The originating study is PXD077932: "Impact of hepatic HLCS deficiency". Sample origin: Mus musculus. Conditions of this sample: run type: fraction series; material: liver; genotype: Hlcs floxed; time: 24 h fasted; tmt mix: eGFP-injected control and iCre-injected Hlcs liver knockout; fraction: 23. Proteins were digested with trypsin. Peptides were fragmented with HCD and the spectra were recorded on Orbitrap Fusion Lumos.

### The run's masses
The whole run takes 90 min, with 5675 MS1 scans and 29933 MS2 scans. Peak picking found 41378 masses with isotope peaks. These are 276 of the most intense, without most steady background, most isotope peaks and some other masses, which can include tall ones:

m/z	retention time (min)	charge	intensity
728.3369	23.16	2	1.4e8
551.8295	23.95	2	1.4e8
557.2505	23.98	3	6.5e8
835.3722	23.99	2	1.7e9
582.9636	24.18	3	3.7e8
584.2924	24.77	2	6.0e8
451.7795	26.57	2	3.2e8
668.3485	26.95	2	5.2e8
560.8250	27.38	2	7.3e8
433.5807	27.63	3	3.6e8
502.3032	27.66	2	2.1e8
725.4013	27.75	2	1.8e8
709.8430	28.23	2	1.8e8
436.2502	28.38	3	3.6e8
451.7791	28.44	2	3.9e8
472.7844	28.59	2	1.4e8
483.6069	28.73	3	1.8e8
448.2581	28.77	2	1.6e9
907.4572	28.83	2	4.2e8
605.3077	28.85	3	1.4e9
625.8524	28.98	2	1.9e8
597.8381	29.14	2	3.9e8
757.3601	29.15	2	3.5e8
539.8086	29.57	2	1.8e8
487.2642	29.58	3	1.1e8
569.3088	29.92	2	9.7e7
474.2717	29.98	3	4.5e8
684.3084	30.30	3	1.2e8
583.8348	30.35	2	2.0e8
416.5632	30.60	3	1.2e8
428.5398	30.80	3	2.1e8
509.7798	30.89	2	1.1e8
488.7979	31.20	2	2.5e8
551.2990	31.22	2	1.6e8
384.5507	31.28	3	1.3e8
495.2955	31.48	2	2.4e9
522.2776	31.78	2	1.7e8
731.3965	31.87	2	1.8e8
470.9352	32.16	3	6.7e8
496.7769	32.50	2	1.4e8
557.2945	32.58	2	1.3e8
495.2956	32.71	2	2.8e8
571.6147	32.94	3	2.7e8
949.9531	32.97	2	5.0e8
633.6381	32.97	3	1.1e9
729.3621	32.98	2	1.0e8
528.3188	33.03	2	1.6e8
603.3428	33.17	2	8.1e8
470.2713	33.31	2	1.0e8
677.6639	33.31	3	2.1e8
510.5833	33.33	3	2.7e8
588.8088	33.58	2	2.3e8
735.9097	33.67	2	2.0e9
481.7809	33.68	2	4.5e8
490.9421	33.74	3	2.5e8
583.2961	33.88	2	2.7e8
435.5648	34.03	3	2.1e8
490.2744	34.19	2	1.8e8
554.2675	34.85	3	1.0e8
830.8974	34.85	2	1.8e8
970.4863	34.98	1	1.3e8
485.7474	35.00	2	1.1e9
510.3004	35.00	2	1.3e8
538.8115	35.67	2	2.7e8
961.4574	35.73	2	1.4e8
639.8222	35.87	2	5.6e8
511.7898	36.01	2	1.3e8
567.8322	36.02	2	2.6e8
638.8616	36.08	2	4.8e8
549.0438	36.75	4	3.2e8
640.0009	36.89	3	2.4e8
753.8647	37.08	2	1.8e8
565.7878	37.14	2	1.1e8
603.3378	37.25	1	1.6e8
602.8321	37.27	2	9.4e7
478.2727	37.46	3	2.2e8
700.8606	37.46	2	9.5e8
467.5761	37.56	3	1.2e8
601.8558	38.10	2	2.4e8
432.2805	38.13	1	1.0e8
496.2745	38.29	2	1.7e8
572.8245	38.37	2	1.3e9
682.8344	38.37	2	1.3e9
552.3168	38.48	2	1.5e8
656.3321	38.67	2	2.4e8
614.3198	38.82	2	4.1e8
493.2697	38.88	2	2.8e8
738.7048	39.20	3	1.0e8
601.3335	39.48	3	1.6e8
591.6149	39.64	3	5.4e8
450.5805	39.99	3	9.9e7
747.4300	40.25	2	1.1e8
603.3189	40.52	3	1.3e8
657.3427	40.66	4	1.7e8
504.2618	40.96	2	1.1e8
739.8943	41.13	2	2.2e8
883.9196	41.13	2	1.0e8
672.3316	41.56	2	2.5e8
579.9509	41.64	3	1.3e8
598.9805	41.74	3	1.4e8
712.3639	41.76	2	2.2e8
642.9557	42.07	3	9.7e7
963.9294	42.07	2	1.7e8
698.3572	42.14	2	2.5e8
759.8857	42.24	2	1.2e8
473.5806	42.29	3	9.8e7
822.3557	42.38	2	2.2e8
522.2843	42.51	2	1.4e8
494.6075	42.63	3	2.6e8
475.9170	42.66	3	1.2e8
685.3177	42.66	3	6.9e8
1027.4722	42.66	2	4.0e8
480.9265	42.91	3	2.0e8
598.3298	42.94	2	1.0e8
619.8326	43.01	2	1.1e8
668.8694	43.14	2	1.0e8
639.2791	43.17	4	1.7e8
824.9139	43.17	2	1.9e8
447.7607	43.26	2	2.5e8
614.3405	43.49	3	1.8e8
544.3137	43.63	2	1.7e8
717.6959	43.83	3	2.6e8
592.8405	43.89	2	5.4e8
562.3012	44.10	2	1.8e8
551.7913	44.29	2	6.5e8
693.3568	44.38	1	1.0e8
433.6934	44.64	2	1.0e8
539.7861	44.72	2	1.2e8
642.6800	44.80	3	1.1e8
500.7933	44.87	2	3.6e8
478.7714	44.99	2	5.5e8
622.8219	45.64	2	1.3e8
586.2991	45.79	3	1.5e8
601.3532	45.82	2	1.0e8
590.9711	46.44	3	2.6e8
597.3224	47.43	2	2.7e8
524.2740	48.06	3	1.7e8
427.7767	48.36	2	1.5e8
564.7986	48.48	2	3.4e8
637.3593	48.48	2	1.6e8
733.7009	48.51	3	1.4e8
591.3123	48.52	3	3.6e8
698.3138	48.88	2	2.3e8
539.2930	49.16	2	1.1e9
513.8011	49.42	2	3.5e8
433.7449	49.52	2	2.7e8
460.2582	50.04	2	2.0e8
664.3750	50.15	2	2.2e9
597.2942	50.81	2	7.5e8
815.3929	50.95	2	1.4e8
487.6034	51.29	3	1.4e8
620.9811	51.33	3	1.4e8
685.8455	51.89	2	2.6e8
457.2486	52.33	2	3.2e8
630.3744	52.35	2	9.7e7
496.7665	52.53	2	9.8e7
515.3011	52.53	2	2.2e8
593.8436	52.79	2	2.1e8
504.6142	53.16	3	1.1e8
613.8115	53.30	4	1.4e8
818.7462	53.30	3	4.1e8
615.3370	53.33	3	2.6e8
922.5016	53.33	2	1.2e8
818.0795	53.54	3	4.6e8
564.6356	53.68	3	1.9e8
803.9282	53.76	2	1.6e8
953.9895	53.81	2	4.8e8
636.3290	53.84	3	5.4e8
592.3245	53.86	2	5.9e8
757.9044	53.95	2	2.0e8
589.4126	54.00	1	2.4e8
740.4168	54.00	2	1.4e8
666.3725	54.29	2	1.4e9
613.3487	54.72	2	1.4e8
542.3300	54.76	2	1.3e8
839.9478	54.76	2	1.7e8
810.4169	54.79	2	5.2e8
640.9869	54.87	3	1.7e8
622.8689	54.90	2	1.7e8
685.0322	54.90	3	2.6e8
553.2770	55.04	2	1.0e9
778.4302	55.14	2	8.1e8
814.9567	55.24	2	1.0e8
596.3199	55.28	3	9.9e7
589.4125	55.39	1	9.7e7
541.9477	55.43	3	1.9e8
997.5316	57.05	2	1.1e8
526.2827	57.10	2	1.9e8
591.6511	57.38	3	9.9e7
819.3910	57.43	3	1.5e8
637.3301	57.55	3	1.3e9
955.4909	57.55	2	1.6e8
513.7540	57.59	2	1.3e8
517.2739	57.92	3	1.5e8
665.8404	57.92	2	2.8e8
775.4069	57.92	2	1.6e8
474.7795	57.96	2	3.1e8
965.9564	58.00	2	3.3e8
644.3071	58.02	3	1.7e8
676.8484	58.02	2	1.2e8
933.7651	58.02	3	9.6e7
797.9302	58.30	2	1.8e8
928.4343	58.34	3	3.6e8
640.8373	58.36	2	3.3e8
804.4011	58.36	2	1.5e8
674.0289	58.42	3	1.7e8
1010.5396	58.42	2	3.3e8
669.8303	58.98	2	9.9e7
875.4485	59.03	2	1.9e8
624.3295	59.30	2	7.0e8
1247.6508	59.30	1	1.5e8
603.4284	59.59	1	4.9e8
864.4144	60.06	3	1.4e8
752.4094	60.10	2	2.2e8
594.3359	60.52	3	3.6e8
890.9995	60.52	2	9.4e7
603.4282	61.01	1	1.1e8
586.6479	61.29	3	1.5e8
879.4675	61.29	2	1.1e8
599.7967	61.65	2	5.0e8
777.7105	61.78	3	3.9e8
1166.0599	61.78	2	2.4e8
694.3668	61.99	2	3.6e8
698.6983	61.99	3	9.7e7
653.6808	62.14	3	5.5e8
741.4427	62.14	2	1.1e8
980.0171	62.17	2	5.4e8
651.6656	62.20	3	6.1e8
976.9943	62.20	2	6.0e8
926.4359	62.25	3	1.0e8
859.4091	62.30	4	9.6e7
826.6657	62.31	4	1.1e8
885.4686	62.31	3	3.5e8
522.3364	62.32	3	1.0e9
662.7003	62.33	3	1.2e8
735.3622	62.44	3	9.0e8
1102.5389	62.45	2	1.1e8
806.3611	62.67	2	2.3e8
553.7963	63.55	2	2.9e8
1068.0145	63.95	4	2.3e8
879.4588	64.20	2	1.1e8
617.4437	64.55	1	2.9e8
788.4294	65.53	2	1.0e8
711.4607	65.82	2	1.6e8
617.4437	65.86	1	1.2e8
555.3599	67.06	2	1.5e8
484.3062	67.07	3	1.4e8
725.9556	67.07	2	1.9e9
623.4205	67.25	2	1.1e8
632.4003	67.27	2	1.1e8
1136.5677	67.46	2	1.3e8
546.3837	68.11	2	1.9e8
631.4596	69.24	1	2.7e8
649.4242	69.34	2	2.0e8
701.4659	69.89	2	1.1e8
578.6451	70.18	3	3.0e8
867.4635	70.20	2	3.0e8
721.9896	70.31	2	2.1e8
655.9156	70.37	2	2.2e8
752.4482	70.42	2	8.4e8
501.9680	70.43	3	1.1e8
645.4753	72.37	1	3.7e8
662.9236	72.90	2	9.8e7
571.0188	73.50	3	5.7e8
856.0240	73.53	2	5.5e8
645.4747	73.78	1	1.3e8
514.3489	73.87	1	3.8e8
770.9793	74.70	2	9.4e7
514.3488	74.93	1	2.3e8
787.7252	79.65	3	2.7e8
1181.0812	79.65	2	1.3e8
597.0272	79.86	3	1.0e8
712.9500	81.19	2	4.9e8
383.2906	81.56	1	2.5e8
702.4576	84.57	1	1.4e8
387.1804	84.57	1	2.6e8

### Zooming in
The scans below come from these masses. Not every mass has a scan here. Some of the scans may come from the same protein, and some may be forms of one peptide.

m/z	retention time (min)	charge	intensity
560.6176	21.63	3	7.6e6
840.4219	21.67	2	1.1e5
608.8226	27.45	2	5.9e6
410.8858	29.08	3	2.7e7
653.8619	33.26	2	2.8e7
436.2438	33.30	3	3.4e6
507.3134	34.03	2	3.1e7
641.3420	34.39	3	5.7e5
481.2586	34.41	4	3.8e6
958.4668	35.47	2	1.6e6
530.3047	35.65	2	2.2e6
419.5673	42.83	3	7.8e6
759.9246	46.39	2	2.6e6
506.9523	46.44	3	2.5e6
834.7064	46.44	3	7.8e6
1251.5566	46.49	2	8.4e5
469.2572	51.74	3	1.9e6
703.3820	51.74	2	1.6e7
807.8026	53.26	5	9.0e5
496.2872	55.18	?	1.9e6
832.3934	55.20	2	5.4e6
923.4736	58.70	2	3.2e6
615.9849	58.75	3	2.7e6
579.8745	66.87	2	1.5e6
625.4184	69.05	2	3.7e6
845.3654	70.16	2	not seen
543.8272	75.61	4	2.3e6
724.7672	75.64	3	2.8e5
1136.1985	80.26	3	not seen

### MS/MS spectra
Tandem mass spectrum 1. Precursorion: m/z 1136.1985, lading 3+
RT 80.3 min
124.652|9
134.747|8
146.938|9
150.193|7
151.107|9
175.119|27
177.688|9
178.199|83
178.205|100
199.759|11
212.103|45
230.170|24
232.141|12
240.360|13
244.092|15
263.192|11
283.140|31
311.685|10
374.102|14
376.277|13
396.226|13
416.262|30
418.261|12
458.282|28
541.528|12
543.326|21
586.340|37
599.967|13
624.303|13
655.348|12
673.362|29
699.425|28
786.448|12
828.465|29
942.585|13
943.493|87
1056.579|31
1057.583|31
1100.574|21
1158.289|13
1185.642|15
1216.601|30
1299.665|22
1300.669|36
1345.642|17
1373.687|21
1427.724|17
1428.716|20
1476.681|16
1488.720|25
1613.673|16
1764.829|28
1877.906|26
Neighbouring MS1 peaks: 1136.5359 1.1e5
Peptide call: [TMT6plex]-IDQIEDLQDQLEDMM[Oxidation]EDANEIQEALGR
Confidence: 0.50
Other contenders: [TMT6plex]-IDQIEDLQDQLEDM[Oxidation]MEDANEIQEALGR, 0.45
Same sequence; the site is what is uncertain.
Fragment assignments for the leading candidate:
y(1) 175.119
tag ion 230.170
y(2) 232.141
y(4) 416.262
b(2) 458.282
b(3) 586.340
y(6)-H2O 655.348
y(6) 673.362
b(4) 699.425
y(7) 786.448
b(5) 828.465
b(6) 943.493
b(7) 1056.579
b(7) 13C 1057.583
y(10) 1100.574
b(9) 1299.665
b(10) 1427.724
b(10) 13C 1428.716

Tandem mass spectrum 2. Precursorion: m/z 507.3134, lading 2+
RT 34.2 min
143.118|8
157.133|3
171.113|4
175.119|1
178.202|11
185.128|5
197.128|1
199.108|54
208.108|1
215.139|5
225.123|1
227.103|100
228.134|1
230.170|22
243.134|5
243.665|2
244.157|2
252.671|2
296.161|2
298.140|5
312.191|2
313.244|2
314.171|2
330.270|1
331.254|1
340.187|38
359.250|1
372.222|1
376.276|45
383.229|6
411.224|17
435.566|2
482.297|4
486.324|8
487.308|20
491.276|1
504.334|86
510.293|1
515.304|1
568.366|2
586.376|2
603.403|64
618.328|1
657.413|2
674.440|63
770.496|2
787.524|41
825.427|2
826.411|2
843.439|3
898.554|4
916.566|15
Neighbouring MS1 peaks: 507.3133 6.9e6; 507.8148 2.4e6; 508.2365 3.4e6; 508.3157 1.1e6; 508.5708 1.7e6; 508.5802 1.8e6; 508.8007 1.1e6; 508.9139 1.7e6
Peptide call: PELAVQK[TMT6plex]
Confidence: 0.99
Fragment assignments:
int. AV-CO 143.118
int. LA-CO 157.133
int. AV 171.113
int. LA 185.128
a(2) 199.108
int. EL-CO 215.139
int. EL-H2O 225.123
b(2) 227.103
int. VQ 228.134
tag ion 230.170
int. EL 243.134
int. ELA-H2O 296.161
a(3) 312.191
int. ELA 314.171
b(3) 340.187
y(1)-NH3 359.250
y(1) 376.276
a(4) 383.229
b(4) 411.224
a(5) 482.297
y(2)-H2O 486.324
y(2)-NH3 487.308
y(2) 504.334
b(5) 510.293
y(3)-NH3 586.376
y(3) 603.403
y(4)-NH3 657.413
y(4) 674.440
y(5)-NH3 770.496
y(5) 787.524
y(6)-H2O 898.554
y(6) 916.566

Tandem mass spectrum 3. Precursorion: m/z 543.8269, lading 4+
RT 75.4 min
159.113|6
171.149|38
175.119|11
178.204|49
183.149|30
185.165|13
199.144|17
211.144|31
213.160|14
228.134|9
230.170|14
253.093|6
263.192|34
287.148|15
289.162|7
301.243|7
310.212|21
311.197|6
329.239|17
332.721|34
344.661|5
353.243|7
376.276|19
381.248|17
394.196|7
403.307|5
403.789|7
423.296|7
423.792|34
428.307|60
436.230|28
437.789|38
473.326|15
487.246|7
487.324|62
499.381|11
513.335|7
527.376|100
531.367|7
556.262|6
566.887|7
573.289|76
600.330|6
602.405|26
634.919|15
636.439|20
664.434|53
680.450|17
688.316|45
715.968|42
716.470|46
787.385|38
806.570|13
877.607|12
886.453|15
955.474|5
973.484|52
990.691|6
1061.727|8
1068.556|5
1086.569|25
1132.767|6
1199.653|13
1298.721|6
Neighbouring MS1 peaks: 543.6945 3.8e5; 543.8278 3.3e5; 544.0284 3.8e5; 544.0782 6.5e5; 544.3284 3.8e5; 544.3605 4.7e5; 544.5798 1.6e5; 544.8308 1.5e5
Peptide call: [TMT6plex]-VVVHPLVLLSVVDHFNR
Confidence: 0.99
Fragment assignments:
int. VV-CO 171.149
y(1) 175.119
int. PL-CO 183.149
int. LV-CO 185.165
int. VV 199.144
int. PL 211.144
int. LV 213.160
tag ion 230.170
int. DH 253.093
y(4)^2+ 287.148
y(2) 289.162
a(1) 301.243
int. PLV 310.212
b(1) 329.239
b(4)^2+ 332.721
y(5)^2+ 344.661
b(5)^2+ 381.248
y(6)^2+ 394.196
int. PLVL 423.296
b(2) 428.307
y(3) 436.230
b(6)^2+ 437.789
y(8)^2+ 487.246
b(7)^2+ 487.324
a(3) 499.381
b(3) 527.376
y(4)-NH3 556.262
y(4) 573.289
y(10)^2+ 600.330
b(10)-H2O^2+ 634.919
a(4) 636.439
b(4) 664.434
y(5) 688.316
y(6) 787.385
y(7) 886.453
y(8)-H2O 955.474
y(8) 973.484
y(9)-H2O 1068.556
y(9) 1086.569
y(10) 1199.653
y(11) 1298.721

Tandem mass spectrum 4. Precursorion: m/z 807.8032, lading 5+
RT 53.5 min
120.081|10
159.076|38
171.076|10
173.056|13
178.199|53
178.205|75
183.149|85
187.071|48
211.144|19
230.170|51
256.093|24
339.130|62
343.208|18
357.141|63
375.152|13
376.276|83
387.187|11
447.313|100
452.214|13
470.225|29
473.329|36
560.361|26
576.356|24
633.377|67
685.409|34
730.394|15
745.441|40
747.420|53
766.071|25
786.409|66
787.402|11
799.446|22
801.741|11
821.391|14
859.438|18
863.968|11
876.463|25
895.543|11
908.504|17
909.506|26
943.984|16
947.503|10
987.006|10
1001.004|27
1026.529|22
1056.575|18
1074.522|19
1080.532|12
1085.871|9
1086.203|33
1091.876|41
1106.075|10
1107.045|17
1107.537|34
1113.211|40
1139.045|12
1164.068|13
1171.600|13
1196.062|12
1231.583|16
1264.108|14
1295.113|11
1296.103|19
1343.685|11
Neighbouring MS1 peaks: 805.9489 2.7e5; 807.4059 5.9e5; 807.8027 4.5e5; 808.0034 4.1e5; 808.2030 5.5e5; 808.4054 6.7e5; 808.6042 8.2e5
Peptide call: DASTIPIPETK[TMT6plex]PEDVK[TMT6plex]DEC[Carbamidomethyl]NM[Oxidation]ENAENGEAK[TMT6plex]
Confidence: 0.80
Fragment assignments:
a(2) 159.076
b(2) 187.071
tag ion 230.170
b(3)-H2O 256.093
b(4)-H2O 357.141
b(4) 375.152
y(1) 376.276
y(2) 447.313
b(5)-H2O 470.225
y(3) 576.356
y(4) 633.377
int. PETK[TMT6plex] 685.409
y(5)-NH3 730.394
y(5) 747.420
y(6)-NH3 859.438
y(6) 876.463
int. PIPETK[TMT6plex] 895.543
y(7) 947.503
y(23)^3+ 1113.211

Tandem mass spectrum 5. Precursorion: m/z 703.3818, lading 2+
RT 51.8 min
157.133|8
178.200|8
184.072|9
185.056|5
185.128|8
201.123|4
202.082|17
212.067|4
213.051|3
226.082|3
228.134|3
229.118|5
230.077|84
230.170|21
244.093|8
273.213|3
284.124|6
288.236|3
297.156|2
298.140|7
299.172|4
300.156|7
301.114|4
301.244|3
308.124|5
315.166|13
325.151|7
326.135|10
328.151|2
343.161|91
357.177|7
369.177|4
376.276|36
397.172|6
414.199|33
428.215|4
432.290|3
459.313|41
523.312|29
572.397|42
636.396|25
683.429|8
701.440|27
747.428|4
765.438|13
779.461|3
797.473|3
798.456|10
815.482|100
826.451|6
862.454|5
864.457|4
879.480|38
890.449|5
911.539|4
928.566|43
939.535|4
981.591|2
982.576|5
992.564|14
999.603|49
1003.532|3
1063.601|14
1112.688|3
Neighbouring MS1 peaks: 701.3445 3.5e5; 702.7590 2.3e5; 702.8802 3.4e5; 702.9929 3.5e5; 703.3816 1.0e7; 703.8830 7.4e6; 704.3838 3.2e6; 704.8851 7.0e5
Peptide call: NDIAINELM[Oxidation]K[TMT6plex]
Confidence: 0.99
Fragment assignments:
int. IA-CO 157.133
int. IA 185.128
int. DI-CO 201.123
a(2) 202.082
b(2)-H2O 212.067
b(2)-NH3 213.051
int. NE-H2O 226.082
int. IN 228.134
int. DI 229.118
b(2) 230.077
tag ion 230.170
int. NE 244.093
int. AIN 299.172
int. DIA 300.156
a(3) 315.166
b(3)-H2O 325.151
b(3)-NH3 326.135
b(3) 343.161
int. INE 357.177
y(1) 376.276
b(4)-NH3 397.172
b(4) 414.199
int. AINE 428.215
y(2)-CH4SO 459.313
y(2) 523.312
y(3)-CH4SO 572.397
y(3) 636.396
y(4)-CH4SO 701.440
y(4)-H2O 747.428
y(4) 765.438
y(5)-CH4SO 815.482
y(5)-NH3 862.454
y(5) 879.480
y(6)-CH4SO 928.566
y(6) 992.564
y(7)-CH4SO 999.603
y(7) 1063.601
y(8)-CH4SO 1112.688

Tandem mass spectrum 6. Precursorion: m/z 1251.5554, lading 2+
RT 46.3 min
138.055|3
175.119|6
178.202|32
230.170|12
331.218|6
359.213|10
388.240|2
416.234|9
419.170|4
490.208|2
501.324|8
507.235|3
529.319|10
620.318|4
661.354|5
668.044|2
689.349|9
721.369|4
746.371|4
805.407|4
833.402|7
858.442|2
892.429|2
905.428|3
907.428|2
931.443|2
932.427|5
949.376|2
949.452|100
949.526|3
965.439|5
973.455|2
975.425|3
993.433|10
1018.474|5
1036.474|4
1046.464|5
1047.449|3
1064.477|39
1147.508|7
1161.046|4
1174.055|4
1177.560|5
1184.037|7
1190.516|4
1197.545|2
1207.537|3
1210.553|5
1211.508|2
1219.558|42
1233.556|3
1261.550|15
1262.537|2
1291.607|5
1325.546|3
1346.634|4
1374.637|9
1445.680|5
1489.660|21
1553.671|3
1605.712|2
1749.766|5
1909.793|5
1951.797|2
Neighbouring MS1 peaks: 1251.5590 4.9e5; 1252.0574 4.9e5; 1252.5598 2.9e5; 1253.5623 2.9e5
Peptide call: [TMT6plex]-EGIC[Carbamidomethyl]GSC[Carbamidomethyl]AM[Oxidation]NIN[Deamidated]GGNTLAC[Carbamidomethyl]TR
Confidence: 0.99
Fragment assignments:
y(1) 175.119
tag ion 230.170
a(1) 331.218
b(1) 359.213
a(2) 388.240
b(2) 416.234
y(3)-NH3 419.170
y(4)-NH3 490.208
a(3) 501.324
y(4) 507.235
b(3) 529.319
y(5) 620.318
a(4) 661.354
b(4) 689.349
y(6) 721.369
b(5) 746.371
a(6) 805.407
b(6) 833.402
y(8) 892.429
y(9)-H2O 931.443
y(9)-NH3 932.427
y(9) 949.452
a(7) 965.439
b(7)-H2O 975.425
b(7) 993.433
a(8) 1036.474
b(8)-H2O 1046.464
y(10)-NH3 1047.449
b(8) 1064.477
b(9)-CH4SO 1147.508
y(11) 1177.560
b(9) 1211.508
p-CH4SO^2+ 1219.558
b(10)-CH4SO 1261.550
y(12) 1291.607
b(10) 1325.546
y(13)-CH4SO 1374.637
y(14)-CH4SO 1445.680
b(12)-CH4SO 1489.660
b(12) 1553.671
y(15)-CH4SO 1605.712
y(17)-CH4SO 1749.766
y(18)-CH4SO 1909.793

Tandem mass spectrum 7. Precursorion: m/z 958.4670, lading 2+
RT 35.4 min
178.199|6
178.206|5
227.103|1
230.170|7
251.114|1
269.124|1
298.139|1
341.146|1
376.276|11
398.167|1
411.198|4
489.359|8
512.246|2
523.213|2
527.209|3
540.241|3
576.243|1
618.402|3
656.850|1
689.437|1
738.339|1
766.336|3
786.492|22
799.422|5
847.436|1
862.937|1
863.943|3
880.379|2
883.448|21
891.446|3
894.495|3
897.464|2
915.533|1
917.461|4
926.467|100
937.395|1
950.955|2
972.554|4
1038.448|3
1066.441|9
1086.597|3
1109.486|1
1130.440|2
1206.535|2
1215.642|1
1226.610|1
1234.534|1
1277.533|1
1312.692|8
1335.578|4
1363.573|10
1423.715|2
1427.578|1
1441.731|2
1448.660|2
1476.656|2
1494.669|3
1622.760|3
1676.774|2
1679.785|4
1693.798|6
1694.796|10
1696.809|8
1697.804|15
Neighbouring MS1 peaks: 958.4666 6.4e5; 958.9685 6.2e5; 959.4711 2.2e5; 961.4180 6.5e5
Peptide call: [Acetyl]-M[Oxidation]EREPENGEPAEIK[TMT6plex]
Confidence: 0.99
Fragment assignments:
tag ion 230.170
int. EPA 298.139
int. PEN 341.146
y(1) 376.276
int. PENG 398.167
b(3)-CH4SO 411.198
y(2) 489.359
int. EREP 512.246
int. PENGE 527.209
b(4)-CH4SO 540.241
y(3) 618.402
y(10)^2+ 656.850
y(4) 689.437
b(6)-CH4SO 766.336
y(5) 786.492
y(12)^2+ 799.422
y(13)^2+ 863.943
b(7)-CH4SO 880.379
y(6) 915.533
p-CH4SO^2+ 926.467
b(8)-CH4SO 937.395
y(7) 972.554
b(9)-CH4SO 1066.441
y(8) 1086.597
b(9) 1130.440
y(9) 1215.642
b(11)-CH4SO 1234.534
y(10) 1312.692
b(12)-CH4SO 1363.573
y(11)-H2O 1423.715
b(12) 1427.578
y(11) 1441.731
b(13)-CH4SO 1476.656

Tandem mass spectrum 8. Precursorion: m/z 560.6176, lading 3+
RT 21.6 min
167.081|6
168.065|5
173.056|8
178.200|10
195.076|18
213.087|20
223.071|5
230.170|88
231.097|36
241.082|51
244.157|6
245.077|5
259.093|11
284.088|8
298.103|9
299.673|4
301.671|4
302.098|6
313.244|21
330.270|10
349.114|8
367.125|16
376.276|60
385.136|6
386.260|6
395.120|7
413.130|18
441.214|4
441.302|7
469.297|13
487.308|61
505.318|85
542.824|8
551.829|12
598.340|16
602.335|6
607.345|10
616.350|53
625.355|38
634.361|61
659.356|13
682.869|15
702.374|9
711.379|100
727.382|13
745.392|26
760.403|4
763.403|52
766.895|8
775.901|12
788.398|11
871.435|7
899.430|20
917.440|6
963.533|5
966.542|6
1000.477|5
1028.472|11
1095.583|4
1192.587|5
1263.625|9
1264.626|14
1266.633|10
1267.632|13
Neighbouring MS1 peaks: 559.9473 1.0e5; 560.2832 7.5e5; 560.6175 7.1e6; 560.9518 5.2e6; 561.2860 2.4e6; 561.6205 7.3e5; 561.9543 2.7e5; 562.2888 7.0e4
Peptide call: EEGDEK[TMT6plex]EEEK[TMT6plex]
Confidence: 0.99
Fragment assignments:
int. GD 173.056
tag ion 230.170
a(2) 231.097
b(2)-H2O 241.082
y(2)-H2O^2+ 244.157
int. DE 245.077
b(2) 259.093
int. EGD-H2O 284.088
b(3)-H2O 298.103
int. EGD 302.098
y(1) 376.276
b(4)-H2O 413.130
y(2)-H2O 487.308
y(2) 505.318
y(5)-H2O^2+ 551.829
int. DEK[TMT6plex] 602.335
y(3)-H2O 616.350
y(6)^2+ 625.355
y(3) 634.361
int. GDEK[TMT6plex] 659.356
y(7)^2+ 682.869
y(8)-H2O^2+ 702.374
y(8)^2+ 711.379
y(4)-H2O 745.392
y(4) 763.403
y(9)-H2O^2+ 766.895
y(9)^2+ 775.901
b(6)-H2O 899.430
b(6) 917.440
b(7)-H2O 1028.472

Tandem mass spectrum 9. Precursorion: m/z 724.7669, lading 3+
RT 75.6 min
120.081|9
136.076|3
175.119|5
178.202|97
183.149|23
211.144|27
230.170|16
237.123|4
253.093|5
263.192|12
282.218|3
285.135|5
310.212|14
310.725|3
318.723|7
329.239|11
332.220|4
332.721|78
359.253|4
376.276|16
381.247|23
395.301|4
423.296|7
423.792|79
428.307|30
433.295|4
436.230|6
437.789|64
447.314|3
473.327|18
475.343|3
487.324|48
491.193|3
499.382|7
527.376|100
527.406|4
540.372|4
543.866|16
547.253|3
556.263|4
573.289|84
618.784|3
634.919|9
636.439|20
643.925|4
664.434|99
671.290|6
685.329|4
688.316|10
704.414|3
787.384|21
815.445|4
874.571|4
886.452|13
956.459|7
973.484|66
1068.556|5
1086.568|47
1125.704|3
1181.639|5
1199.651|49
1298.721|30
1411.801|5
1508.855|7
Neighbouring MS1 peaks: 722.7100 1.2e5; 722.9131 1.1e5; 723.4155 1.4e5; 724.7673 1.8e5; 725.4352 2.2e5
The same neutral mass as scan 3, in a different charge state and at about the same time. The peaks in common include that scan's y(4), y(5), y(6), y(7), y(8), y(9), y(10) and y(11).
Peptide call: [TMT6plex]-VVVHPLVLLSVVDHFNR
Confidence: 0.99
Fragment assignments:
imm F 120.081
y(1) 175.119
int. PL-CO 183.149
int. PL 211.144
tag ion 230.170
int. DH 253.093
int. HF 285.135
int. PLV 310.212
b(1) 329.239
b(4)^2+ 332.721
b(5)^2+ 381.247
int. PLVL 423.296
b(2) 428.307
y(3) 436.230
b(6)^2+ 437.789
b(7)^2+ 487.324
a(3) 499.382
b(3) 527.376
b(8)^2+ 543.866
y(4)-NH3 556.263
y(4) 573.289
b(10)-H2O^2+ 634.919
a(4) 636.439
b(10)^2+ 643.925
b(4) 664.434
y(5)-NH3 671.290
y(5) 688.316
y(6) 787.384
b(6) 874.571
y(7) 886.452
y(8)-NH3 956.459
y(8) 973.484
y(9)-H2O 1068.556
y(9) 1086.568
y(10)-H2O 1181.639
y(10) 1199.651
y(11) 1298.721
y(12) 1411.801
y(13) 1508.855

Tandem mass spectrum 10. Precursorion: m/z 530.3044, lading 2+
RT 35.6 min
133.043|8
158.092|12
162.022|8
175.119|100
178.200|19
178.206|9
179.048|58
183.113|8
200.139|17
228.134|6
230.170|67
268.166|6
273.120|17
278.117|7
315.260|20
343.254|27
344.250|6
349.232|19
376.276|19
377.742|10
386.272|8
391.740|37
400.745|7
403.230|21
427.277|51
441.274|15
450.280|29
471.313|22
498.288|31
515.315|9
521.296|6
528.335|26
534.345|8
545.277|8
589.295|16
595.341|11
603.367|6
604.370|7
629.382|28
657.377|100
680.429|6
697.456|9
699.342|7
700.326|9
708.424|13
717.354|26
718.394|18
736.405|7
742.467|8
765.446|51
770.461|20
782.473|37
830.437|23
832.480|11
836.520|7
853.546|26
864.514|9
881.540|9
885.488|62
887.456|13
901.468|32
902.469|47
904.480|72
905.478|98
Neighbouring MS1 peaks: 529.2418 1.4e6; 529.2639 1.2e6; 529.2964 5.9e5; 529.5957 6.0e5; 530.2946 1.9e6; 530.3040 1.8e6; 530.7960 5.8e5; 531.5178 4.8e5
Peptide call: [TMT6plex]-LQGEIDR
Confidence: 0.50
Other contenders: [TMT6plex]-LQGELDR, 0.50
Mass alone cannot separate the I and L versions.
Fragment assignments for the leading candidate:
y(1)-NH3 158.092
y(1) 175.119
tag ion 230.170
y(2)-NH3 273.120
a(1) 315.260
b(1) 343.254
y(3) 403.230
b(2) 471.313
p-H2O^2+ 521.296
b(3) 528.335
y(5) 589.295
a(4) 629.382
b(4) 657.377
y(6)-H2O 699.342
y(6)-NH3 700.326
y(6) 717.354
a(5) 742.467
b(5) 770.461
b(6) 885.488

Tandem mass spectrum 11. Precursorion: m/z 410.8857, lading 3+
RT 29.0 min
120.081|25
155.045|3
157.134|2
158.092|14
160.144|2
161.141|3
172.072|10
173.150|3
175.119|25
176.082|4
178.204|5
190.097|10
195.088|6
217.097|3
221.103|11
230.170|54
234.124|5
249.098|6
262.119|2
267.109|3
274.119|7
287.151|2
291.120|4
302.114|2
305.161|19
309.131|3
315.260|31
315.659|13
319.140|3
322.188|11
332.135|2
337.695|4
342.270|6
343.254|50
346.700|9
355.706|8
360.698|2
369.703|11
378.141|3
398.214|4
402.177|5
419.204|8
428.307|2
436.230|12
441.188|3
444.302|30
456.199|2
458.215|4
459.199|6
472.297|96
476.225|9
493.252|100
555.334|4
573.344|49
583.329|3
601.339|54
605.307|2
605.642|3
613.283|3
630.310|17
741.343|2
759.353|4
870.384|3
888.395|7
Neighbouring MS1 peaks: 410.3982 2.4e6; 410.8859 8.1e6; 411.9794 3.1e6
Peptide call: [TMT6plex]-IEEHGNFR
Confidence: 0.99
Fragment assignments:
imm F 120.081
y(1)-NH3 158.092
int. GN 172.072
y(1) 175.119
int. HG 195.088
tag ion 230.170
int. NF-CO 234.124
int. EH-H2O 249.098
int. NF 262.119
int. EH 267.109
y(2)-NH3 305.161
int. HGN 309.131
a(1) 315.260
y(5)^2+ 315.659
int. GNF 319.140
y(2) 322.188
b(1) 343.254
b(4)-H2O^2+ 360.698
b(4)^2+ 369.703
b(5)^2+ 398.214
y(3)-NH3 419.204
y(3) 436.230
a(2) 444.302
int. HGNF 456.199
b(2) 472.297
y(4)-NH3 476.225
y(4) 493.252
a(3) 573.344
b(3)-H2O 583.329
b(3) 601.339
y(5)-NH3 613.283
y(5) 630.310
y(6)-H2O 741.343
y(6) 759.353
y(7)-H2O 870.384
y(7) 888.395

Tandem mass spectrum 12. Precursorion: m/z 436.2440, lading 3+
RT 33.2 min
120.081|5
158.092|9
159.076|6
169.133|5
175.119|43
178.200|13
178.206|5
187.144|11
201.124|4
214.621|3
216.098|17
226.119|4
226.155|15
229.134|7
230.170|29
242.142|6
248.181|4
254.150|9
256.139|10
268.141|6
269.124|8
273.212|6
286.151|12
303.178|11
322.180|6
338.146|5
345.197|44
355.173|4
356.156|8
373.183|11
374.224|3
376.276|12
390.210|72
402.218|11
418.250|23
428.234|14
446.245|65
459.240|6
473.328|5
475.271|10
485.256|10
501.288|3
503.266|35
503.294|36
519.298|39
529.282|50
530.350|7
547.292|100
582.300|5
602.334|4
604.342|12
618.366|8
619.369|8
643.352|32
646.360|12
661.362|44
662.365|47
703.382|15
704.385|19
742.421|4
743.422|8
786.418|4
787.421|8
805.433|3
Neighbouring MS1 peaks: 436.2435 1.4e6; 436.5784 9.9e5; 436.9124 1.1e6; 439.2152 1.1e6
Peptide call: [TMT6plex]-DTTVGTLSQR
Confidence: 0.99
Fragment assignments:
y(1)-NH3 158.092
int. GT 159.076
y(1) 175.119
int. TV 201.124
int. SQ 216.098
tag ion 230.170
y(7)^3+ 254.150
y(2)-NH3 286.151
y(2) 303.178
y(6)-H2O^2+ 322.180
b(1) 345.197
y(3)-NH3 373.183
y(3) 390.210
a(2) 418.250
b(2)-H2O 428.234
b(2) 446.245
y(4) 503.294
a(3) 519.298
b(3)-H2O 529.282
b(3) 547.292
y(5) 604.342
a(4) 618.366
y(6)-H2O 643.352
b(4) 646.360
y(6) 661.362
b(5) 703.382
y(7)-H2O 742.421
b(6)-H2O 786.418

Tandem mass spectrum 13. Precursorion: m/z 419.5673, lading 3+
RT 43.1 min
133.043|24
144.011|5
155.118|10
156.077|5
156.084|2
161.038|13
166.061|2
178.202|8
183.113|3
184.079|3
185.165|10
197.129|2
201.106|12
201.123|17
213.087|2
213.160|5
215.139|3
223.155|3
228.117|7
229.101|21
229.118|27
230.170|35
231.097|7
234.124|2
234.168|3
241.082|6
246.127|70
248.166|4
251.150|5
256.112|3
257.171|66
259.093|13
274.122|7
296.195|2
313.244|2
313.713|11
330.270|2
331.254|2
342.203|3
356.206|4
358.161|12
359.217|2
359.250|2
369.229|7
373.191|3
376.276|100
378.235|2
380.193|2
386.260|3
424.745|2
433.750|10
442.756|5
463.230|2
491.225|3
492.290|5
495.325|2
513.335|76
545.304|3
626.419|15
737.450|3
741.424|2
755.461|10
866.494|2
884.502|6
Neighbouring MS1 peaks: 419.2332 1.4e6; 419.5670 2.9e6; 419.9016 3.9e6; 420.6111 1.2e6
Peptide call: C[Carbamidomethyl]LVEELHK[TMT6plex]
Confidence: 0.99
Fragment assignments:
a(1) 133.043
int. LV-CO 185.165
int. VE-CO 201.123
int. LV 213.160
int. LH-CO 223.155
int. VE 229.118
tag ion 230.170
int. EE-CO 231.097
int. EE-H2O 241.082
a(2) 246.127
int. LH 251.150
b(2)-H2O 256.112
y(2)^2+ 257.171
int. EE 259.093
b(2) 274.122
y(3)^2+ 313.713
int. LVE 342.203
int. VEE 358.161
y(1)-NH3 359.250
y(4)-H2O^2+ 369.229
b(3) 373.191
y(1) 376.276
y(4)^2+ 378.235
int. ELH 380.193
y(5)-H2O^2+ 433.750
y(5)^2+ 442.756
y(6)^2+ 492.290
y(2)-H2O 495.325
y(2) 513.335
y(3) 626.419
y(4)-H2O 737.450
y(4) 755.461
y(5)-H2O 866.494
y(5) 884.502

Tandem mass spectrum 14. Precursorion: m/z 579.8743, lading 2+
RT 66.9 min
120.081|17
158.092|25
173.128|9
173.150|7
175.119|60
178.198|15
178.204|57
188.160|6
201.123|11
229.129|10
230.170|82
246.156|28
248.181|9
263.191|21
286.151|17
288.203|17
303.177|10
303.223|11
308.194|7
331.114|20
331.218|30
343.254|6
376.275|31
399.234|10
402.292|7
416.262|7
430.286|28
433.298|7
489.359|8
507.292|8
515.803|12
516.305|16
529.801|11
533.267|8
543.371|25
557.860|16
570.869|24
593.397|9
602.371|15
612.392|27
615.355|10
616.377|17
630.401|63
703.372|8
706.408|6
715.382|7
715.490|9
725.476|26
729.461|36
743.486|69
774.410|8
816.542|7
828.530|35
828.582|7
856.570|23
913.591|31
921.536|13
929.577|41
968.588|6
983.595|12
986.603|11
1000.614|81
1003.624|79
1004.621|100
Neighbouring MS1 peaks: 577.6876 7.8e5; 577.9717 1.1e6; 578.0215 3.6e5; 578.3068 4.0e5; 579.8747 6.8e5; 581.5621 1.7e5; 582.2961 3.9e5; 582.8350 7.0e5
Peptide call: [TMT6plex]-TLVSLLGAR
Confidence: 0.50
Other contenders: [TMT6plex]-SLLSILQR, 0.40; [TMT6plex]-TVLSLLGAR, 0.10
Fragment assignments for the leading candidate:
y(1)-NH3 158.092
y(1) 175.119
y(2)-NH3 229.129
tag ion 230.170
y(2) 246.156
y(3)-NH3 286.151
y(3) 303.177
a(1) 303.223
b(1) 331.218
y(4)-NH3 399.234
y(4) 416.262
b(3) 543.371
p-H2O^2+ 570.869
b(4)-H2O 612.392
y(6) 616.377
b(4) 630.401
a(5) 715.490
b(5)-H2O 725.476
b(5) 743.486
y(8) 828.530
b(6) 856.570
b(7) 913.591

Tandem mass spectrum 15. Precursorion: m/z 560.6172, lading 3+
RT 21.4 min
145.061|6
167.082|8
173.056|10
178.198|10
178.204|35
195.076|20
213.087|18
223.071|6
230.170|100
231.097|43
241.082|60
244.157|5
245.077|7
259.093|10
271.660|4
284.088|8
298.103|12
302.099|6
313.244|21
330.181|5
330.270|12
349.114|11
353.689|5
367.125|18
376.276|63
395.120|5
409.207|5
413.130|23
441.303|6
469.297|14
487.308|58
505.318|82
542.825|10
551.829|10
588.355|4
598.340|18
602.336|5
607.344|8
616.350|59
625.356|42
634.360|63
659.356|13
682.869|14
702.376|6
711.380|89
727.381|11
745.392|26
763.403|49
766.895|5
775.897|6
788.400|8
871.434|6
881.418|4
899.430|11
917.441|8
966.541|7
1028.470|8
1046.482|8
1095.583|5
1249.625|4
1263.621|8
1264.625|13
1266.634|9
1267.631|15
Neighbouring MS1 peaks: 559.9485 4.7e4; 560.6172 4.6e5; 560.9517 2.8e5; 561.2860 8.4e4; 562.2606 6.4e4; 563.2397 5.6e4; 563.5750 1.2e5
Same precursor as scan 8 and at about the same time. The peaks in common include scan 8's y(1), y(2), y(3), y(4), y(6)^2+, y(7)^2+, y(8)^2+ and y(9)^2+.
Peptide call: EEGDEK[TMT6plex]EEEK[TMT6plex]
Confidence: 0.99
Fragment assignments:
int. GD-CO 145.061
int. GD 173.056
tag ion 230.170
a(2) 231.097
b(2)-H2O 241.082
y(2)-H2O^2+ 244.157
int. DE 245.077
b(2) 259.093
int. EGD-H2O 284.088
b(3)-H2O 298.103
int. EGD 302.099
y(1) 376.276
b(4)-H2O 413.130
y(2)-H2O 487.308
y(2) 505.318
y(5)-H2O^2+ 551.829
int. DEK[TMT6plex] 602.336
y(3)-H2O 616.350
y(6)^2+ 625.356
y(3) 634.360
int. GDEK[TMT6plex] 659.356
y(7)^2+ 682.869
y(8)-H2O^2+ 702.376
y(8)^2+ 711.380
y(4)-H2O 745.392
y(4) 763.403
y(9)-H2O^2+ 766.895
y(9)^2+ 775.897
b(6)-H2O 899.430
b(6) 917.441
b(7)-H2O 1028.470
b(7) 1046.482

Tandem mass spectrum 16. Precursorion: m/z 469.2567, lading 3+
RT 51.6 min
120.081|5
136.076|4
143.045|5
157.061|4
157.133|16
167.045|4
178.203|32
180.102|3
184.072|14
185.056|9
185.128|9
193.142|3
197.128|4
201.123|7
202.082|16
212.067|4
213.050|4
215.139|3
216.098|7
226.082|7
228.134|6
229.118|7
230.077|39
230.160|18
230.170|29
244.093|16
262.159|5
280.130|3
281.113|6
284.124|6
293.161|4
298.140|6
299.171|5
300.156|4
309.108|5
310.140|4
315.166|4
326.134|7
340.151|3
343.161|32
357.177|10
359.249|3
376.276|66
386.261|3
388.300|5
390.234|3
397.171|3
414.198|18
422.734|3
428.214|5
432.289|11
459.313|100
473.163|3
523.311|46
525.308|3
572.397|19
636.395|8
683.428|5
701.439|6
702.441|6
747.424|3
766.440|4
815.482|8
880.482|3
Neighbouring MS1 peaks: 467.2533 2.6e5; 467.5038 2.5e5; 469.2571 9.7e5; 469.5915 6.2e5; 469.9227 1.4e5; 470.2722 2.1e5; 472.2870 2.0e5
Same neutral mass as scan 5, at another charge and at about the same time. Shared peaks include scan 5's b(2), b(3), b(4), y(1), y(2) and y(3).
Peptide call: NDIAINELM[Oxidation]K[TMT6plex]
Confidence: 0.99
Fragment assignments:
a(2) 202.082
b(2)-H2O 212.067
b(2)-NH3 213.050
b(2) 230.077
y(2)-CH4SO^2+ 230.160
tag ion 230.170
y(2)^2+ 262.159
int. AIN 299.171
int. DIA 300.156
a(3) 315.166
b(3)-NH3 326.134
b(3) 343.161
int. INE 357.177
y(1)-NH3 359.249
y(1) 376.276
b(4)-NH3 397.171
b(4) 414.198
int. AINE 428.214
y(2)-CH4SO 459.313
y(2) 523.311
y(3)-CH4SO 572.397
y(3) 636.395
y(4)-CH4SO 701.439
y(4)-H2O 747.424
y(5)-CH4SO 815.482

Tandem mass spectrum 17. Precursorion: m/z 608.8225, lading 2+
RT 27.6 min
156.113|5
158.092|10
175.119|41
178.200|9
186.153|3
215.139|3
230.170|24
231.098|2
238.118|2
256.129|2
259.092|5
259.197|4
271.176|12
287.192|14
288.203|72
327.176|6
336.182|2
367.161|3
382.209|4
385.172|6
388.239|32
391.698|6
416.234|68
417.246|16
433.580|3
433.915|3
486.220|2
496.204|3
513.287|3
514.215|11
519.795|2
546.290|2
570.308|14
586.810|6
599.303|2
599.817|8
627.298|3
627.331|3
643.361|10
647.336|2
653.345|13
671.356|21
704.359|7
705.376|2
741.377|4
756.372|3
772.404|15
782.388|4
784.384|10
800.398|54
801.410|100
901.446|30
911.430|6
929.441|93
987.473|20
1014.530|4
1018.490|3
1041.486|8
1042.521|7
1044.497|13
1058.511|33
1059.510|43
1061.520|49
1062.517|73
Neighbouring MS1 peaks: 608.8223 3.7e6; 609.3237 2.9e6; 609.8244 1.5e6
Peptide call: [TMT6plex]-GEPGTEEIR
Confidence: 0.99
Fragment assignments:
y(1)-NH3 158.092
y(1) 175.119
tag ion 230.170
int. TE 231.098
int. PGT-H2O 238.118
int. PGT 256.129
int. EE 259.092
a(1) 259.197
y(2)-NH3 271.176
b(1) 287.192
y(2) 288.203
int. EPGT 385.172
a(2) 388.239
b(2) 416.234
y(3) 417.246
b(3) 513.287
int. PGTEE 514.215
y(4) 546.290
b(4) 570.308
p-H2O^2+ 599.817
int. PGTEEI 627.298
a(5) 643.361
y(5) 647.336
b(5)-H2O 653.345
b(5) 671.356
y(6) 704.359
a(6) 772.404
b(6)-H2O 782.388
y(7)-NH3 784.384
b(6) 800.398
y(7) 801.410
a(7) 901.446
b(7)-H2O 911.430
b(7) 929.441
a(8) 1014.530
b(8) 1042.521

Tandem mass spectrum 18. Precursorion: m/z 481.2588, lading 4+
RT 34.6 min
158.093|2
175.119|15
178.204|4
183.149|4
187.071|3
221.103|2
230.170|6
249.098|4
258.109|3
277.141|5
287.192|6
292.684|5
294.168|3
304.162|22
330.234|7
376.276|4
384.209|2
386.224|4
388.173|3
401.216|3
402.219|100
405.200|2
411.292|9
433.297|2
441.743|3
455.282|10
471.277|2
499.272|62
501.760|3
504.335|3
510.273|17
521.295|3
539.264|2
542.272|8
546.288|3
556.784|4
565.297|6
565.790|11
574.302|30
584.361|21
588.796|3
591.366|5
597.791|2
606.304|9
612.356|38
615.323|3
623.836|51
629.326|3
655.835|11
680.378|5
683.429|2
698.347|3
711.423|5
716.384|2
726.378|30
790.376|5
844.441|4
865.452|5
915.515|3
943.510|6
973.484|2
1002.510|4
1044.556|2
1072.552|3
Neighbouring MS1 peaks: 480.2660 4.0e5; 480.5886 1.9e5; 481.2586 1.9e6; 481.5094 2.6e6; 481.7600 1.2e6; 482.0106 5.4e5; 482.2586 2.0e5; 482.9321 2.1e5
Peptide call: [TMT6plex]-GDPIVQHRPM[Oxidation]LEER
Confidence: 0.99
Fragment assignments:
y(1)-NH3 158.093
y(1) 175.119
tag ion 230.170
b(1) 287.192
int. HR 294.168
y(2) 304.162
b(2)-H2O 384.209
b(2) 402.219
a(3) 471.277
b(3) 499.272
y(8)-CH4SO^2+ 510.273
int. VQHR 521.295
y(8)^2+ 542.272
y(4) 546.288
y(9)-CH4SO^2+ 574.302
a(4) 584.361
y(9)-NH3^2+ 597.791
y(9)^2+ 606.304
b(4) 612.356
y(10)-CH4SO^2+ 623.836
y(5)-CH4SO 629.326
y(10)^2+ 655.835
a(5) 683.429
b(5) 711.423
y(6)-CH4SO 726.378
y(6) 790.376
b(13)-H2O^2+ 865.452

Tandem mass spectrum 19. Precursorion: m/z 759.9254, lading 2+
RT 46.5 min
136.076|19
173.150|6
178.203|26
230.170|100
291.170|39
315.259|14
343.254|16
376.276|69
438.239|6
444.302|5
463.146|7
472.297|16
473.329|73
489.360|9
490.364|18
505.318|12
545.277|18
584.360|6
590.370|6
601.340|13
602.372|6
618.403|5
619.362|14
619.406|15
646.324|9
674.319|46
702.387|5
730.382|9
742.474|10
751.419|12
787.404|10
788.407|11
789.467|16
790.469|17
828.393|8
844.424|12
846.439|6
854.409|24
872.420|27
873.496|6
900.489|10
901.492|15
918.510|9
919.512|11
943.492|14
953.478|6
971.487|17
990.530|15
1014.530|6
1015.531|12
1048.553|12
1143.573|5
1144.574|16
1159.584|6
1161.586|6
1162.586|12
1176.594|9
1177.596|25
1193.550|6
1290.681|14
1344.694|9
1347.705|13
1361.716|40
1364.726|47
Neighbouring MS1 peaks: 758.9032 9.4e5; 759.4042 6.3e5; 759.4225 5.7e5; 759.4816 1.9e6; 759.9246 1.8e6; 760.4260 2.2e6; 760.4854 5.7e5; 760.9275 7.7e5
Peptide call: [TMT6plex]-IEEEGLNEK[TMT6plex]
Confidence: 0.99
Fragment assignments:
tag ion 230.170
a(1) 315.259
b(1) 343.254
y(1) 376.276
a(2) 444.302
b(2) 472.297
y(2) 505.318
b(3) 601.340
y(3) 619.362
a(4) 702.387
b(4) 730.382
b(5) 787.404
y(5) 789.467
b(6) 900.489
y(6)-NH3 901.492
y(6) 918.510
b(7) 1014.530
b(8) 1143.573
y(8) 1176.594

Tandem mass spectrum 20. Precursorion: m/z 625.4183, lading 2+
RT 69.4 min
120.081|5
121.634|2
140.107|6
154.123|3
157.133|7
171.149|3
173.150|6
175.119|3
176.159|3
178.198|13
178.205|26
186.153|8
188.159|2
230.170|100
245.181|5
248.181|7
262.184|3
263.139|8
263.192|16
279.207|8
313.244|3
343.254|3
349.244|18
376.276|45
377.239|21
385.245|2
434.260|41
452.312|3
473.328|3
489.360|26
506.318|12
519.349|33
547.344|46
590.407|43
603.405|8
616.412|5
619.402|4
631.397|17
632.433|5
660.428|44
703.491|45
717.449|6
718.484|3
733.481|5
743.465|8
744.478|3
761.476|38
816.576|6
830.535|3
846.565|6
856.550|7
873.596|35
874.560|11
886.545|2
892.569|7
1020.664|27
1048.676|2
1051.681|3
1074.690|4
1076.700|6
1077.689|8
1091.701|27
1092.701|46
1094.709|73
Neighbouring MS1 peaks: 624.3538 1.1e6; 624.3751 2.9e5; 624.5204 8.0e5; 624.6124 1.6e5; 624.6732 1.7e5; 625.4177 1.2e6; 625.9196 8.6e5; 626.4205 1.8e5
Peptide call: [TMT6plex]-FGILTLK[TMT6plex]
Confidence: 0.99
Fragment assignments:
imm F 120.081
tag ion 230.170
a(1) 349.244
y(1) 376.276
b(1) 377.239
int. GILT 385.245
b(2) 434.260
y(2) 489.360
a(3) 519.349
b(3) 547.344
y(3) 590.407
p-H2O^2+ 616.412
a(4) 632.433
b(4) 660.428
y(4) 703.491
a(5) 733.481
b(5)-H2O 743.465
b(5) 761.476
y(5) 816.576
a(6) 846.565
b(6)-H2O 856.550
y(6) 873.596
b(6) 874.560

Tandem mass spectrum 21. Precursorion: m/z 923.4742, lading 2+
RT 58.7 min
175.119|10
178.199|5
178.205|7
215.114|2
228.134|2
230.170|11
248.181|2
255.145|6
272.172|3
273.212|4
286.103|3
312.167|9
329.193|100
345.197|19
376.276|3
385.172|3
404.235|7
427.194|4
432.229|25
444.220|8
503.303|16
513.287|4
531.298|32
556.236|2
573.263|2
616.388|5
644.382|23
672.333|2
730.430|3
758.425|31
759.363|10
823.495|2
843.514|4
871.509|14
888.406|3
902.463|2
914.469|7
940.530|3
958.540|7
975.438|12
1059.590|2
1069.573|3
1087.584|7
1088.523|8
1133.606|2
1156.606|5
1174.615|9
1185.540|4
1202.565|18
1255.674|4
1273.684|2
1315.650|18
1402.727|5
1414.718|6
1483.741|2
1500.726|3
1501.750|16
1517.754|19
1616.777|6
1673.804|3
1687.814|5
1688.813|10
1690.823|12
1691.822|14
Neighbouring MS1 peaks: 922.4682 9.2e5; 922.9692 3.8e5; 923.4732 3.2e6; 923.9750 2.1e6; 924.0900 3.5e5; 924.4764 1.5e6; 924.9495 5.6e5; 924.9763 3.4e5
Peptide call: [TMT6plex]-DSVINLSESVEDGPR
Confidence: 0.99
Fragment assignments:
y(1) 175.119
int. IN 228.134
tag ion 230.170
y(2)-NH3 255.145
y(2) 272.172
y(3)-NH3 312.167
y(3) 329.193
b(1) 345.197
a(2) 404.235
y(4)-NH3 427.194
b(2) 432.229
y(4) 444.220
a(3) 503.303
b(3)-H2O 513.287
b(3) 531.298
y(5)-NH3 556.236
y(5) 573.263
a(4) 616.388
b(4) 644.382
y(6) 672.333
a(5) 730.430
b(5) 758.425
y(7) 759.363
a(6) 843.514
b(6) 871.509
y(8) 888.406
p-H2O^2+ 914.469
b(7)-H2O 940.530
b(7) 958.540
y(9) 975.438
a(8) 1059.590
b(8)-H2O 1069.573
b(8) 1087.584
y(10) 1088.523
b(9)-H2O 1156.606
b(9) 1174.615
y(11)-NH3 1185.540
y(11) 1202.565
b(10)-H2O 1255.674
b(10) 1273.684
y(12) 1315.650
b(11) 1402.727
y(13) 1414.718
y(14)-H2O 1483.741
b(12)-NH3 1500.726
y(14) 1501.750
b(12) 1517.754

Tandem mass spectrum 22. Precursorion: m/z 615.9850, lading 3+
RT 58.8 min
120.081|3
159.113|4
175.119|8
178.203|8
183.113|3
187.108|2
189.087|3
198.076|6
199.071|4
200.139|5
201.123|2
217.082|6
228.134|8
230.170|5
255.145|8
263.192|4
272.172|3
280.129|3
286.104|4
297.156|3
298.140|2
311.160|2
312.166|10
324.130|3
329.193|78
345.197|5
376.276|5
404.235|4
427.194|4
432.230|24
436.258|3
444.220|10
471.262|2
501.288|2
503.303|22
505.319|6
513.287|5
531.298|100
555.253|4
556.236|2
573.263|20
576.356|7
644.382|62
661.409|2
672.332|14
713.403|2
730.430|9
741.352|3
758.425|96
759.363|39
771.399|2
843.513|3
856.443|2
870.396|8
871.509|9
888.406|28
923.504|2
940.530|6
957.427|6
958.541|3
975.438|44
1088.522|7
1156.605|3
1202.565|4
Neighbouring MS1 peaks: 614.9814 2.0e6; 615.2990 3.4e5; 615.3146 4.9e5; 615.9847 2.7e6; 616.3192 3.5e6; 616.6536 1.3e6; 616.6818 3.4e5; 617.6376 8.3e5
Same neutral mass as scan 21, in a different charge state and at about the same time. The peaks in common include that scan's y(4), y(5), y(6), y(7), y(8), y(9), y(10) and y(11).
Peptide call: [TMT6plex]-DSVINLSESVEDGPR
Confidence: 0.99
Fragment assignments:
int. SV-CO 159.113
y(1) 175.119
int. LS-H2O 183.113
int. SV 187.108
int. SE-CO 189.087
int. SE-H2O 199.071
int. IN-CO 200.139
int. LS 201.123
int. SE 217.082
int. IN 228.134
tag ion 230.170
y(2)-NH3 255.145
y(2) 272.172
y(3)-NH3 312.166
y(3) 329.193
b(1) 345.197
a(2) 404.235
y(4)-NH3 427.194
b(2) 432.230
y(4) 444.220
a(3) 503.303
b(3)-H2O 513.287
b(3) 531.298
y(5)-H2O 555.253
y(5)-NH3 556.236
y(5) 573.263
b(4) 644.382
y(6) 672.332
a(5) 730.430
y(7)-H2O 741.352
b(5) 758.425
y(7) 759.363
a(6) 843.513
y(8)-H2O 870.396
b(6) 871.509
y(8) 888.406
b(7)-H2O 940.530
y(9)-H2O 957.427
b(7) 958.541
y(9) 975.438
y(10) 1088.522
b(9)-H2O 1156.605
y(11) 1202.565

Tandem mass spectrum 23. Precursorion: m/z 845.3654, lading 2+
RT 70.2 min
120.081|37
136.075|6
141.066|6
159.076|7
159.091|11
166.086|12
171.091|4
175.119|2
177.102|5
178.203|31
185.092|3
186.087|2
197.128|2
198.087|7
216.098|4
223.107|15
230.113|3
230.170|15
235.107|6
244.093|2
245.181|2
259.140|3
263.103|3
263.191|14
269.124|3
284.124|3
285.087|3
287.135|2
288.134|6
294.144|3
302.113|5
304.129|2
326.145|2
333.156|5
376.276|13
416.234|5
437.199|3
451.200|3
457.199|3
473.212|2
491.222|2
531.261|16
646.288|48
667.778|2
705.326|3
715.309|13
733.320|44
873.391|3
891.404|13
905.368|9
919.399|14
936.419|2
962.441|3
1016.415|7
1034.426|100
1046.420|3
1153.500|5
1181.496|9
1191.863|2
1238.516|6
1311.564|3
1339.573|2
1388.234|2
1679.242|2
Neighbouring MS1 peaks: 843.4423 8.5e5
Peptide call: [TMT6plex]-GEDDSWDFGTGAGF
Confidence: 0.99
Fragment assignments:
imm F 120.081
int. GT-H2O 141.066
int. GT 159.076
imm W 159.091
y(1) 166.086
int. GAG 186.087
int. GTG-H2O 198.087
int. GTG 216.098
y(2) 223.107
int. TGA 230.113
tag ion 230.170
int. DF-CO 235.107
int. DF 263.103
int. GTGA 287.135
y(3) 294.144
int. WD 302.113
y(4)-H2O 333.156
b(2) 416.234
y(6)-H2O 491.222
b(3) 531.261
b(4) 646.288
a(5) 705.326
b(5)-H2O 715.309
b(5) 733.320
a(6) 891.404
b(6) 919.399
b(7)-H2O 1016.415
b(7) 1034.426
a(8) 1153.500
b(8) 1181.496
b(9) 1238.516
a(10) 1311.564
b(10) 1339.573

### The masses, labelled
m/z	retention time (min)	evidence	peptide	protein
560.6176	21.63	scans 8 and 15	EEGDEK[TMT6plex]EEEK[TMT6plex]	Hmgn5
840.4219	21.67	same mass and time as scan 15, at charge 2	EEGDEK[TMT6plex]EEEK[TMT6plex]	Hmgn5
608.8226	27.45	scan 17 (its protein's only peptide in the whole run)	[TMT6plex]-GEPGTEEIR	Txlna (rests on one peptide)
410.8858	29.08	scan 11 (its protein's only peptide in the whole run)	[TMT6plex]-IEEHGNFR	Mup17 (rests on one peptide)
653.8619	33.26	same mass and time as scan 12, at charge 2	[TMT6plex]-DTTVGTLSQR	Psmd7
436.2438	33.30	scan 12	[TMT6plex]-DTTVGTLSQR	Psmd7
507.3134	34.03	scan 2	PELAVQK[TMT6plex]	Psmd7
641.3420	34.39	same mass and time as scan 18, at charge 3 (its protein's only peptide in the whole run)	[TMT6plex]-GDPIVQHRPM[Oxidation]LEER	Stat3 (rests on one peptide)
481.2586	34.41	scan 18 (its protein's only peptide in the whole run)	[TMT6plex]-GDPIVQHRPM[Oxidation]LEER	Stat3 (rests on one peptide)
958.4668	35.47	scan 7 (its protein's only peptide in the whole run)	[Acetyl]-M[Oxidation]EREPENGEPAEIK[TMT6plex]	Spart (rests on one peptide)
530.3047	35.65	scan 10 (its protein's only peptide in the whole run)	[TMT6plex]-LQGEIDR (I or L uncertain)	Nudt6 (or a close relative) (rests on one peptide)
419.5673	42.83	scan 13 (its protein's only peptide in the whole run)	C[Carbamidomethyl]LVEELHK[TMT6plex]	Cyp2c23 (rests on one peptide)
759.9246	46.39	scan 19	[TMT6plex]-IEEEGLNEK[TMT6plex]	Hmgn5
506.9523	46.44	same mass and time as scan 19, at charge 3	[TMT6plex]-IEEEGLNEK[TMT6plex]	Hmgn5
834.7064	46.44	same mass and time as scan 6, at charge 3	[TMT6plex]-EGIC[Carbamidomethyl]GSC[Carbamidomethyl]AM[Oxidation]NIN[Deamidated]GGNTLAC[Carbamidomethyl]TR	Sdhb
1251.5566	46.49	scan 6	[TMT6plex]-EGIC[Carbamidomethyl]GSC[Carbamidomethyl]AM[Oxidation]NIN[Deamidated]GGNTLAC[Carbamidomethyl]TR	Sdhb
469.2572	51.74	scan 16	NDIAINELM[Oxidation]K[TMT6plex]	Psmd7
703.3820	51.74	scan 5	NDIAINELM[Oxidation]K[TMT6plex]	Psmd7
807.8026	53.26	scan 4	DASTIPIPETK[TMT6plex]PEDVK[TMT6plex]DEC[Carbamidomethyl]NM[Oxidation]ENAENGEAK[TMT6plex] (uncertain)	Hmgn5, if the peptide is right
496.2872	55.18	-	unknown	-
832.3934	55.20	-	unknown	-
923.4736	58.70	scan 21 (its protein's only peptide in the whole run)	[TMT6plex]-DSVINLSESVEDGPR	Man2a1 (rests on one peptide)
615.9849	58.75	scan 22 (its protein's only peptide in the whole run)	[TMT6plex]-DSVINLSESVEDGPR	Man2a1 (rests on one peptide)
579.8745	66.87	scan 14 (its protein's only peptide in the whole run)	[TMT6plex]-TLVSLLGAR (uncertain)	Nek10, if the peptide is right (rests on one peptide)
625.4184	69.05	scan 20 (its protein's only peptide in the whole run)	[TMT6plex]-FGILTLK[TMT6plex]	Cd47 (rests on one peptide)
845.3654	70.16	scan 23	[TMT6plex]-GEDDSWDFGTGAGF	Esd
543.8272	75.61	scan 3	[TMT6plex]-VVVHPLVLLSVVDHFNR	Psmd7
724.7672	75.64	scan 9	[TMT6plex]-VVVHPLVLLSVVDHFNR	Psmd7
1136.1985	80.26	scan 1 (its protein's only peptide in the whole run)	[TMT6plex]-IDQIEDLQDQLEDMM[Oxidation]EDANEIQEALGR (site uncertain)	Chmp5 (rests on one peptide)

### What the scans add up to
- Scans 2, 3, 5, 9, 12 and 16: 4 peptides of 26S proteasome non-ATPase regulatory subunit 7 (Psmd7, P26516). These scans cover residues 2-25, 104-113 and 181-190 of its 321 residues.
- Scans 8, 15 and 19: 2 peptides of High mobility group nucleosome-binding domain-containing protein 5 (Hmgn5, Q9JL35). These scans cover residues 153-161 and 190-199 of its 406 residues. Scan 4 may belong here too.